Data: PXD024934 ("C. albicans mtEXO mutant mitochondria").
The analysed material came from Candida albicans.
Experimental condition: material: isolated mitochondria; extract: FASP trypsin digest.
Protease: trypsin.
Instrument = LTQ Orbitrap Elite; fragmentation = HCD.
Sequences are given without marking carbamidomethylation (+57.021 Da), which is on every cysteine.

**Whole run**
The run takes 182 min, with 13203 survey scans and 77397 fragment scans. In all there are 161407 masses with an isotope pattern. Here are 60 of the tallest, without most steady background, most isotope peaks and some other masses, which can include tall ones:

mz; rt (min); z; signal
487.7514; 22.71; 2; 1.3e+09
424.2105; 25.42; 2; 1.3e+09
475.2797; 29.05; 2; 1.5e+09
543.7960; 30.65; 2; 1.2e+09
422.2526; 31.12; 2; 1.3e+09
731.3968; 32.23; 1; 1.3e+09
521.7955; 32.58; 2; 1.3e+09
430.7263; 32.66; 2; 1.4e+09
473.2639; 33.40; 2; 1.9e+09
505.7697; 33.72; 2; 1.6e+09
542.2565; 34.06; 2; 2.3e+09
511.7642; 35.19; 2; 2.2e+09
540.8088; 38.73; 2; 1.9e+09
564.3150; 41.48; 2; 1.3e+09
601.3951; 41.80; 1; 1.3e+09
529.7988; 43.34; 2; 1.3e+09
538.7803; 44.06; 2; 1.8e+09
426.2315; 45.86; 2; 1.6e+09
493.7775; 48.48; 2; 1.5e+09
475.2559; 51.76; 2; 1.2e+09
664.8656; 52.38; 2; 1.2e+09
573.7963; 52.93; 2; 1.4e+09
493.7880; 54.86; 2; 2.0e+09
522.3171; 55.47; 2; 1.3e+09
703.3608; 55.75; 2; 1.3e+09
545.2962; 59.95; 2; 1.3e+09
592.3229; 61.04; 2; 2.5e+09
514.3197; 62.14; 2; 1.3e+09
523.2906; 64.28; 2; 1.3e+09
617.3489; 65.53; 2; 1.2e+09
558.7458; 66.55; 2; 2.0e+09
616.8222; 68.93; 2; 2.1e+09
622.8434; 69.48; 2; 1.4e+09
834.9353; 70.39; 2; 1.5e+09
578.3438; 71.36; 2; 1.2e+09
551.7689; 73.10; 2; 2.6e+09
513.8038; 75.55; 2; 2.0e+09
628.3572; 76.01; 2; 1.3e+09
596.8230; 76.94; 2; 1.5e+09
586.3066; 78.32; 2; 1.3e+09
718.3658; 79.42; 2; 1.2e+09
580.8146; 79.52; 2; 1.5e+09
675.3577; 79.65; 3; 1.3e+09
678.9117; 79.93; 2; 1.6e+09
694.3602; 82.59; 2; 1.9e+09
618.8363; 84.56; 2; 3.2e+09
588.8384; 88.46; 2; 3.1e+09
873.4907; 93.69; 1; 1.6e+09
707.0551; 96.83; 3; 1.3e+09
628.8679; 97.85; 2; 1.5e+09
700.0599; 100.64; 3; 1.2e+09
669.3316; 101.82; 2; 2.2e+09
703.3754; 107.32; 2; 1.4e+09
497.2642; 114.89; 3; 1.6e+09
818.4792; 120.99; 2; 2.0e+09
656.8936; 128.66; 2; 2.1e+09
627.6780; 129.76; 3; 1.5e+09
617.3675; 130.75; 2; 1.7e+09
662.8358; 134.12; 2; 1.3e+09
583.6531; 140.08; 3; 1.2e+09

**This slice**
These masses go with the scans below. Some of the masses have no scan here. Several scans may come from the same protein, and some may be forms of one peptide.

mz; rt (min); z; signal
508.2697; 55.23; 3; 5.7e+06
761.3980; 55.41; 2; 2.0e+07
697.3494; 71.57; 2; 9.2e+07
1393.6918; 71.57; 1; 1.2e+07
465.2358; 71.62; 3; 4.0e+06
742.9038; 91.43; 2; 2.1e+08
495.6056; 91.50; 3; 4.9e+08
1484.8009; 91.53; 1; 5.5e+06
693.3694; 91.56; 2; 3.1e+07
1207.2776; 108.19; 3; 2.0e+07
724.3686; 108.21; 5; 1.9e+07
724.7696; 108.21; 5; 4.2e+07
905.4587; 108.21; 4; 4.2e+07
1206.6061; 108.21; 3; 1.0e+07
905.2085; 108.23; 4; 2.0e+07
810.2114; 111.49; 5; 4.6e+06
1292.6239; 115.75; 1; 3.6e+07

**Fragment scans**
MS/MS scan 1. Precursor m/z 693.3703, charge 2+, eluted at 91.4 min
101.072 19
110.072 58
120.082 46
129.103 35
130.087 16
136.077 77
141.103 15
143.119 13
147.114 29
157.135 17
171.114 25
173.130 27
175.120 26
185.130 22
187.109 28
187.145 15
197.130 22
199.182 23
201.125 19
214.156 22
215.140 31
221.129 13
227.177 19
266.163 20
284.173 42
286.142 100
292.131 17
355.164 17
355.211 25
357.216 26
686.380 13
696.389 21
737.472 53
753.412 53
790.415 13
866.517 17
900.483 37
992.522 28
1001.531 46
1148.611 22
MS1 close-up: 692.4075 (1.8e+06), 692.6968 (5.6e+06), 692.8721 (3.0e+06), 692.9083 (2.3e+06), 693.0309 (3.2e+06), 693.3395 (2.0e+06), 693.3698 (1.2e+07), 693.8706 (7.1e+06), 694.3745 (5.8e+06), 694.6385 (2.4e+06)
Annotation:
147.11,y1 +K
284.17,y2 +H
355.21,y3 +A
696.39,y6 +PML
753.41,y7 +G
900.48,y8 +F
1001.53,y9 +T
171.11,b2 +IG
286.14,b3 +D
129.10,y1-H2O
130.09,y1-NH3
266.16,y2-H2O
143.12,a2
157.14,internal LA-CO
173.13,internal VT-CO
185.13,internal LA
201.13,internal VT
110.07,immonium H
120.08,immonium F
Best match: IGDVTFGPMLAHK
Assignment confidence: secure
From: Dihydrolipoyl dehydrogenase (LPD1, Q59RQ6)

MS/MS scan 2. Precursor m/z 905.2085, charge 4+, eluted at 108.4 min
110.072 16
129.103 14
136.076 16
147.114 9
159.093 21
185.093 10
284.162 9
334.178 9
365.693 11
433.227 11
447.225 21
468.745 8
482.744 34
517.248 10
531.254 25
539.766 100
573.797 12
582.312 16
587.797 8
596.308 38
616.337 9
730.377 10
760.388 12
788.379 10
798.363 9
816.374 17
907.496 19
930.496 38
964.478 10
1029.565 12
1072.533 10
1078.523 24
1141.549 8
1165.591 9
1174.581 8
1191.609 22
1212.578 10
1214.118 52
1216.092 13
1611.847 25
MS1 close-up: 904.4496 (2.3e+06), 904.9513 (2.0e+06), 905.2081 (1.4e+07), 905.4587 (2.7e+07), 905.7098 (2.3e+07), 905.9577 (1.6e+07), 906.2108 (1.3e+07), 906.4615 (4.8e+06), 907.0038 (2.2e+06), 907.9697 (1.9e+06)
Annotation:
147.11,y1 +K
760.39,y6
930.50,y8 +GL
1029.57,y9 +V
1611.85,y14
1072.53,y18²⁺
1165.59,y20²⁺ +SV
1214.12,y21²⁺ +P
616.34,b6
730.38,b7 +N
365.69,b7²⁺
447.23,b8²⁺ +Y
964.48,b9 +A
482.74,b9²⁺
1078.52,b10 +N
539.77,b10²⁺
1191.61,b11 +I
596.31,b11²⁺
129.10,y1-H2O
531.25,b10-NH3²⁺
1174.58,b11-NH3
587.80,b11-NH3²⁺
185.09,internal PS
284.16,internal PSV
110.07,immonium H
136.08,immonium Y
159.09,immonium W
Best match: KGHGHVNYANIPSVMYTHPEVAWVGLNEEQLK
Assignment confidence: probable
From: Dihydrolipoyl dehydrogenase (LPD1, Q59RQ6)

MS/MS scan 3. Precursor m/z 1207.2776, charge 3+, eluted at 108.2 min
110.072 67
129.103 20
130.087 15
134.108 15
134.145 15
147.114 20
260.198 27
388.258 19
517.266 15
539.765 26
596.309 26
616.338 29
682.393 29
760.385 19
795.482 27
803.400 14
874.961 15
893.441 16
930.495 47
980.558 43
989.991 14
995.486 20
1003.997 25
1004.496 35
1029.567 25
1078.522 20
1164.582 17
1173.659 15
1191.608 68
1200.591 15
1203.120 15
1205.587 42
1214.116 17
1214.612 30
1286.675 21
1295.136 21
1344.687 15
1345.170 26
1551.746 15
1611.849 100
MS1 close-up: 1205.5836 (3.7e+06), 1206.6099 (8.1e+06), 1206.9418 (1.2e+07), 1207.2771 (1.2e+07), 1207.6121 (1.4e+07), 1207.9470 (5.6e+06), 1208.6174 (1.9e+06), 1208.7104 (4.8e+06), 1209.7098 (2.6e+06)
Annotation:
147.11,y1 +K
260.20,y2 +L
388.26,y3 +Q
760.39,y6 +NEE
930.50,y8 +GL
1029.57,y9 +V
1286.68,y11 +AW
1611.85,y14 +PEV
874.96,y15²⁺ +H
1214.12,y21²⁺
517.27,b5
616.34,b6 +V
893.44,b8 +NY
1078.52,b10 +AN
539.77,b10²⁺
1191.61,b11 +I
596.31,b11²⁺
803.40,b15²⁺
1004.00,b18²⁺ +YTH
1295.14,b23²⁺
1344.69,b24²⁺ +V
129.10,y1-H2O
130.09,y1-NH3
1205.59,y21-NH3²⁺
995.49,b18-NH3²⁺
1200.59,precursor-H2O³⁺
110.07,immonium H
1004.50,b18²⁺ iso1
1214.61,y21²⁺ iso1
Best match: KGHGHVNYANIPSVMYTHPEVAWVGLNEEQLK selected as M+2
Assignment confidence: probable
From: Dihydrolipoyl dehydrogenase (LPD1, Q59RQ6)

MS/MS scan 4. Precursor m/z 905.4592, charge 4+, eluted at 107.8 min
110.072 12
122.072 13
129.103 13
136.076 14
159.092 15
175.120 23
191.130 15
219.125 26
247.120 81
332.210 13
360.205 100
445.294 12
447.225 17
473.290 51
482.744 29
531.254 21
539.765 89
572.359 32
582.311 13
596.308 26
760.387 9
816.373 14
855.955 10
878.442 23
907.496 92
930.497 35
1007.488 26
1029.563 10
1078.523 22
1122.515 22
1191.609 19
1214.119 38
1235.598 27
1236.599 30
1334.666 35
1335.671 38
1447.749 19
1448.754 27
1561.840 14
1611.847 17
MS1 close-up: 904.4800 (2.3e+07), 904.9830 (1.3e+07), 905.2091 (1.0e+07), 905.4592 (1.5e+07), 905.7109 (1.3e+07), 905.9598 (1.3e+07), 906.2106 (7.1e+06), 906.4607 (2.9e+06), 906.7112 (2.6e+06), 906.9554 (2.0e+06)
Annotation:
760.39,y6
930.50,y8 +GL
1029.56,y9 +V
1611.85,y14
1214.12,y21²⁺
447.23,b8²⁺
482.74,b9²⁺ +A
1078.52,b10 +N
539.77,b10²⁺
1191.61,b11 +I
596.31,b11²⁺
129.10,y1-H2O
531.25,b10-NH3²⁺
1335.67,b24-H2O²⁺
110.07,immonium H
136.08,immonium Y
159.09,immonium W
Best match: KGHGHVNYANIPSVMYTHPEVAWVGLNEEQLK selected as M+1
Assignment confidence: probable
From: Dihydrolipoyl dehydrogenase (LPD1, Q59RQ6)

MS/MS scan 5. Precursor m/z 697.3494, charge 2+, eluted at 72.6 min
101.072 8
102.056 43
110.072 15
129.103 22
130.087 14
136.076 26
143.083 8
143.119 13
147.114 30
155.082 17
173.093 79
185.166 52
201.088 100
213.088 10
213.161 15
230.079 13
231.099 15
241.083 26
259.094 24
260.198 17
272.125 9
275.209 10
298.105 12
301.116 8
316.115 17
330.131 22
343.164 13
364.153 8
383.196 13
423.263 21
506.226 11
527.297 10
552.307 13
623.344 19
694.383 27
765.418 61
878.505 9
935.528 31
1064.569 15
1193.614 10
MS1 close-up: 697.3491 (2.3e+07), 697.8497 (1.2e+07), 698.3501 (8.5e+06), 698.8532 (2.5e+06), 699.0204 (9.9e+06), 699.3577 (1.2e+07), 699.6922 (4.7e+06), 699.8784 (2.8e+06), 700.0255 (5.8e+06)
Annotation:
147.11,y1 +K
260.20,y2 +I
423.26,y3 +Y
552.31,y4 +E
623.34,y5 +A
694.38,y6 +A
765.42,y7 +A
878.51,y8 +I
935.53,y9 +G
1064.57,y10 +E
1193.61,y11 +E
201.09,b2 +AE
330.13,b3 +E
129.10,y1-H2O
130.09,y1-NH3
173.09,a2
143.08,internal AA
231.10,internal EE-CO
241.08,internal EE-H2O
259.09,internal EE
272.13,internal AAE
298.11,internal EEG-H2O
316.12,internal EEG
343.16,internal AAAE
364.15,internal AEY
102.06,immonium E
136.08,immonium Y
Best match: AEEEGIAAAEYIK
Assignment confidence: secure
From: Dihydrolipoyl dehydrogenase (LPD1, Q59RQ6)

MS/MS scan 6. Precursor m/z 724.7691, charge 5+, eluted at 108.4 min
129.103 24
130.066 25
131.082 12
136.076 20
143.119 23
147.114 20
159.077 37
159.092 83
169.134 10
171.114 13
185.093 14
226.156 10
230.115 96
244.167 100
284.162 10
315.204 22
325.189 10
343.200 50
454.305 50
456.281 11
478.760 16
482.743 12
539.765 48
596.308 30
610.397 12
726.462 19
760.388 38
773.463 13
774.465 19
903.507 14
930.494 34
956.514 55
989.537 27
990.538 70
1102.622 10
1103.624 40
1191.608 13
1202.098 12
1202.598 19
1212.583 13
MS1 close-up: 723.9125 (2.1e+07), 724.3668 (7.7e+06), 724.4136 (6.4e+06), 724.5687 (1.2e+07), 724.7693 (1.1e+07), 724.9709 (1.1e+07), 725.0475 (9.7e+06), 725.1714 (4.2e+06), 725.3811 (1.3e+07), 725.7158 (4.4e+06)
Annotation:
147.11,y1 +K
760.39,y6
930.49,y8 +GL
482.74,b9²⁺
539.77,b10²⁺ +N
1191.61,b11 +I
596.31,b11²⁺
1202.10,b22²⁺
129.10,y1-H2O
284.16,internal PSV
325.19,internal NIP
136.08,immonium Y
159.09,immonium W
1202.60,b22²⁺ iso1
Best match: KGHGHVNYANIPSVMYTHPEVAWVGLNEEQLK selected as M+2
Assignment confidence: uncertain
From: Dihydrolipoyl dehydrogenase (LPD1, Q59RQ6), if the peptide is right

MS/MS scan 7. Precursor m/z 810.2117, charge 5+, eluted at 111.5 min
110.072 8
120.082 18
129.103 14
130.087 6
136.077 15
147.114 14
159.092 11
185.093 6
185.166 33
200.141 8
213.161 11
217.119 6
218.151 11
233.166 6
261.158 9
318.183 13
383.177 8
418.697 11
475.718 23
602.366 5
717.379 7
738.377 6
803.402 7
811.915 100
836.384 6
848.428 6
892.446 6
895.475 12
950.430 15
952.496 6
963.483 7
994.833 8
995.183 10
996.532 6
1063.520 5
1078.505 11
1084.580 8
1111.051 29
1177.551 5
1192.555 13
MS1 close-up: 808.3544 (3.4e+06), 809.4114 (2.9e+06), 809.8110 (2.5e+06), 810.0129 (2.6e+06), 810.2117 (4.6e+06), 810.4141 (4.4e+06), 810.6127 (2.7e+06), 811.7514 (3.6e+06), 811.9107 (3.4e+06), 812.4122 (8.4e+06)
Annotation:
147.11,y1 +K
383.18,b7²⁺
836.38,b8 +A
418.70,b8²⁺
950.43,b9 +N
475.72,b9²⁺
1063.52,b10 +I
129.10,y1-H2O
130.09,y1-NH3
110.07,immonium H
136.08,immonium Y
159.09,immonium W
Best match: GHGHVNYANIPSVMYTHPEVAWVGLNEEQLKEQGIK selected as M+2
Assignment confidence: uncertain
Next best: GHGHVNYANIPSVMYTHPEVAWVGLN[Deamidated]EEQLKEQGIK selected as M+1 [outside chance]
Either deamidation, or the instrument picked a heavier isotope.
From: Dihydrolipoyl dehydrogenase (LPD1, Q59RQ6), if the peptide is right

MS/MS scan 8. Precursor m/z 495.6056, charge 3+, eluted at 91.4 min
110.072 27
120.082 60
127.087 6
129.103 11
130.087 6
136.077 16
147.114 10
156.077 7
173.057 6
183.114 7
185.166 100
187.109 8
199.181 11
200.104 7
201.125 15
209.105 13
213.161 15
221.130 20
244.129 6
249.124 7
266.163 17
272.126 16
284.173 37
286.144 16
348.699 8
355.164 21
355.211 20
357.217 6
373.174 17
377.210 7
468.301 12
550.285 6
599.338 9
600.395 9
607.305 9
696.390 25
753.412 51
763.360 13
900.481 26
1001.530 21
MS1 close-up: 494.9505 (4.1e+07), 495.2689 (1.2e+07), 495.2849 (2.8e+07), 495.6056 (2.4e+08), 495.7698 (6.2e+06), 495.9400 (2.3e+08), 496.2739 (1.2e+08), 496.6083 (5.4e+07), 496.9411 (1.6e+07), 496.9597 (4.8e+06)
Relative to scan 1, this peptide measures about 99.07 Da heavier. Recurring here: that scan's y1, y2, y3, y6, y7, y8 and y9.
Annotation:
147.11,y1 +K
284.17,y2 +H
355.21,y3 +A
468.30,y4 +L
599.34,y5 +M
696.39,y6 +P
348.70,y6²⁺
753.41,y7 +G
377.21,y7²⁺
900.48,y8 +F
1001.53,y9 +T
213.16,b2 +VI
129.10,y1-H2O
130.09,y1-NH3
266.16,y2-H2O
185.17,a2
173.06,internal GD
183.11,internal VT-H2O
201.13,internal VT
209.11,internal AH
221.13,internal TF-CO
249.12,internal TF
272.13,internal GDV
286.14,internal IGD
373.17,internal GDVT
550.29,internal PMLAH
110.07,immonium H
120.08,immonium F
Best match: VIGDVTFGPMLAHK
Assignment confidence: secure
From: Dihydrolipoyl dehydrogenase (LPD1, Q59RQ6)

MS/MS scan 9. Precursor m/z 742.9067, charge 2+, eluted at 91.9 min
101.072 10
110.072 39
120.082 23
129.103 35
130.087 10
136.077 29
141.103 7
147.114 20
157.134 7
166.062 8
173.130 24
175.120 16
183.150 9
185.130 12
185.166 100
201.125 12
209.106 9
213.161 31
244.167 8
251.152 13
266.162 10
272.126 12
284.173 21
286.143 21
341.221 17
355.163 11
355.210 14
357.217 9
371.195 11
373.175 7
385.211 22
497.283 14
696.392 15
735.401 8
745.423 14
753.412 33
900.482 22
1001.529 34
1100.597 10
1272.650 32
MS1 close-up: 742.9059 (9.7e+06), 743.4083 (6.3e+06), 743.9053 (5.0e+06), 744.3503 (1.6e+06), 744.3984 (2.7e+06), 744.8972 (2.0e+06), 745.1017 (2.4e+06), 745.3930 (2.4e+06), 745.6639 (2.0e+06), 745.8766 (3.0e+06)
The same neutral mass as scan 8, at another charge. Shared peaks include scan 8's b2, y1, y2, y3, y6, y7, y8 and y9.
Annotation:
147.11,y1 +K
284.17,y2 +H
355.21,y3 +A
696.39,y6 +PML
753.41,y7 +G
900.48,y8 +F
1001.53,y9 +T
1100.60,y10 +V
1272.65,y12 +GD
213.16,b2 +VI
385.21,b4 +GD
129.10,y1-H2O
130.09,y1-NH3
266.16,y2-H2O
185.17,a2
357.22,a4
157.13,internal LA-CO
173.13,internal VT-CO
185.13,internal LA
201.13,internal VT
209.11,internal AH
272.13,internal GDV
286.14,internal IGD
373.18,internal GDVT
110.07,immonium H
120.08,immonium F
Best match: VIGDVTFGPMLAHK
Assignment confidence: secure
From: Dihydrolipoyl dehydrogenase (LPD1, Q59RQ6)

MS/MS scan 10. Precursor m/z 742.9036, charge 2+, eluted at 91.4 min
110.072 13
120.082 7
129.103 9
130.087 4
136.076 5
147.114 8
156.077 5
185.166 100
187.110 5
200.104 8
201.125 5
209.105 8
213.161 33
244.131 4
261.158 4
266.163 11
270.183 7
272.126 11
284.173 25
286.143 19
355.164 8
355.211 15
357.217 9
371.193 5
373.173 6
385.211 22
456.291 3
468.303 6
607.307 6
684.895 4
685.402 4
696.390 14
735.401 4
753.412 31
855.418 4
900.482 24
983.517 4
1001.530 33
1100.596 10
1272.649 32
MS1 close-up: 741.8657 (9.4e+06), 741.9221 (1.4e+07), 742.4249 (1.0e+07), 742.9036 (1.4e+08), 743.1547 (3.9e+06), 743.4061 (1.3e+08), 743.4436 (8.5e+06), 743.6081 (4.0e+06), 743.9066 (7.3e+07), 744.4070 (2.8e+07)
The same neutral mass as scan 8, in a different charge state and at about the same time. The peaks in common include scan 8's b2, y1, y2, y3, y6, y7, y8 and y9.
Annotation:
147.11,y1 +K
284.17,y2 +H
355.21,y3 +A
696.39,y6 +PML
753.41,y7 +G
900.48,y8 +F
1001.53,y9 +T
1100.60,y10 +V
1272.65,y12 +GD
213.16,b2 +VI
270.18,b3 +G
385.21,b4 +D
129.10,y1-H2O
130.09,y1-NH3
266.16,y2-H2O
983.52,y9-H2O
185.17,a2
357.22,a4
201.13,internal VT
209.11,internal AH
272.13,internal GDV
286.14,internal IGD
373.17,internal GDVT
110.07,immonium H
120.08,immonium F
Best match: VIGDVTFGPMLAHK
Assignment confidence: secure
From: Dihydrolipoyl dehydrogenase (LPD1, Q59RQ6)

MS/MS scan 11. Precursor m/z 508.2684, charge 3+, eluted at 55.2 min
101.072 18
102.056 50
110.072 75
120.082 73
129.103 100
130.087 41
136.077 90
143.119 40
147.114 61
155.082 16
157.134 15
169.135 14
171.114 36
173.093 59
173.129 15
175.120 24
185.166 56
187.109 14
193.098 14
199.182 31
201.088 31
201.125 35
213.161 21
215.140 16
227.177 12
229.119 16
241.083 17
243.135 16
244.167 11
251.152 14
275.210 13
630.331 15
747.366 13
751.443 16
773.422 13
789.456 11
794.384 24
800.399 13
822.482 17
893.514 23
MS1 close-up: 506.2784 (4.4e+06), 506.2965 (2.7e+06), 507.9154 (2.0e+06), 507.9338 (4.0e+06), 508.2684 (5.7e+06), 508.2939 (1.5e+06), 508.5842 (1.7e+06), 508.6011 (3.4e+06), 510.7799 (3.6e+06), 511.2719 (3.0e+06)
Annotation:
147.11,y1 +K
275.21,y2 +K
751.44,y6
822.48,y7 +A
893.51,y8 +A
201.09,b2 +AE
129.10,y1-H2O
130.09,y1-NH3
173.09,a2
102.06,immonium E
136.08,immonium Y
Best match: AEEEGIAAAEYIKK selected as M+1
Assignment confidence: probable
From: Dihydrolipoyl dehydrogenase (LPD1, Q59RQ6)

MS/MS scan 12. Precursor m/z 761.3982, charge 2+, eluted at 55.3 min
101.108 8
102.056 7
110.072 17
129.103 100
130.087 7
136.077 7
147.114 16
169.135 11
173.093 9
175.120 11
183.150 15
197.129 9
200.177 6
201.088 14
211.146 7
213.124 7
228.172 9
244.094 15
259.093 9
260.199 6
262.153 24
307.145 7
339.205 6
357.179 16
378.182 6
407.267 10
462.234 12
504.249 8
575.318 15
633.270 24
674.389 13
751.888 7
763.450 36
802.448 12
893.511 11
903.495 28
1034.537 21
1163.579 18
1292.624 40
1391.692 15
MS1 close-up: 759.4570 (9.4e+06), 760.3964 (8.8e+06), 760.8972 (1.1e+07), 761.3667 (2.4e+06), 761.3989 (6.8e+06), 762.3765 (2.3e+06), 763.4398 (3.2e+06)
Against scan 5, this peptide measures about 128.10 Da heavier. Shared peaks include that scan's b2 and y1. Shifted by that mass: scan 5's y7 to 893.51 (y8 here).
Annotation:
147.11,y1 +K
893.51,y8
201.09,b2 +AE
129.10,y1-H2O
130.09,y1-NH3
173.09,a2
101.11,immonium K
102.06,immonium E
136.08,immonium Y
Best match: AEEEGIAAAEYIKK
Assignment confidence: uncertain
From: Dihydrolipoyl dehydrogenase (LPD1, Q59RQ6), if the peptide is right

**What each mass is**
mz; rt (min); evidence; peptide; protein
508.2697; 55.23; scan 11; AEEEGIAAAEYIKK selected as M+1; LPD1
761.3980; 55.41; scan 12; AEEEGIAAAEYIKK (uncertain); LPD1, if the peptide is right
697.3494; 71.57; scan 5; AEEEGIAAAEYIK; LPD1
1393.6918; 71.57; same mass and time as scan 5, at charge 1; AEEEGIAAAEYIK; LPD1
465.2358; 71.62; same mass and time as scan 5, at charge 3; AEEEGIAAAEYIK; LPD1
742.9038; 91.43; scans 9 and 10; VIGDVTFGPMLAHK; LPD1
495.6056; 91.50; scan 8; VIGDVTFGPMLAHK; LPD1
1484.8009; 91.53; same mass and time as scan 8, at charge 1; VIGDVTFGPMLAHK; LPD1
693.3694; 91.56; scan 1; IGDVTFGPMLAHK; LPD1
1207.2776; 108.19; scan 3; KGHGHVNYANIPSVMYTHPEVAWVGLNEEQLK selected as M+2; LPD1
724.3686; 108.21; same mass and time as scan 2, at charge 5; KGHGHVNYANIPSVMYTHPEVAWVGLNEEQLK; LPD1
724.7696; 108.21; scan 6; KGHGHVNYANIPSVMYTHPEVAWVGLNEEQLK selected as M+2 (uncertain); LPD1, if the peptide is right
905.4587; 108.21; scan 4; KGHGHVNYANIPSVMYTHPEVAWVGLNEEQLK selected as M+1; LPD1
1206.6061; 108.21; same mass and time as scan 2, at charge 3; KGHGHVNYANIPSVMYTHPEVAWVGLNEEQLK; LPD1
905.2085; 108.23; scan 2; KGHGHVNYANIPSVMYTHPEVAWVGLNEEQLK; LPD1
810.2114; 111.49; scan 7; GHGHVNYANIPSVMYTHPEVAWVGLNEEQLKEQGIK selected as M+2 (only a guess); LPD1, if the peptide is right
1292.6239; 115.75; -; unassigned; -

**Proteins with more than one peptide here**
- Scans 1, 2, 3, 4, 5, 8, 9, 10 and 11: 5 peptides of Dihydrolipoyl dehydrogenase (LPD1, Q59RQ6). These scans cover residues 335-393 of its 491 residues. Scans 6, 7 and 12 may belong here too.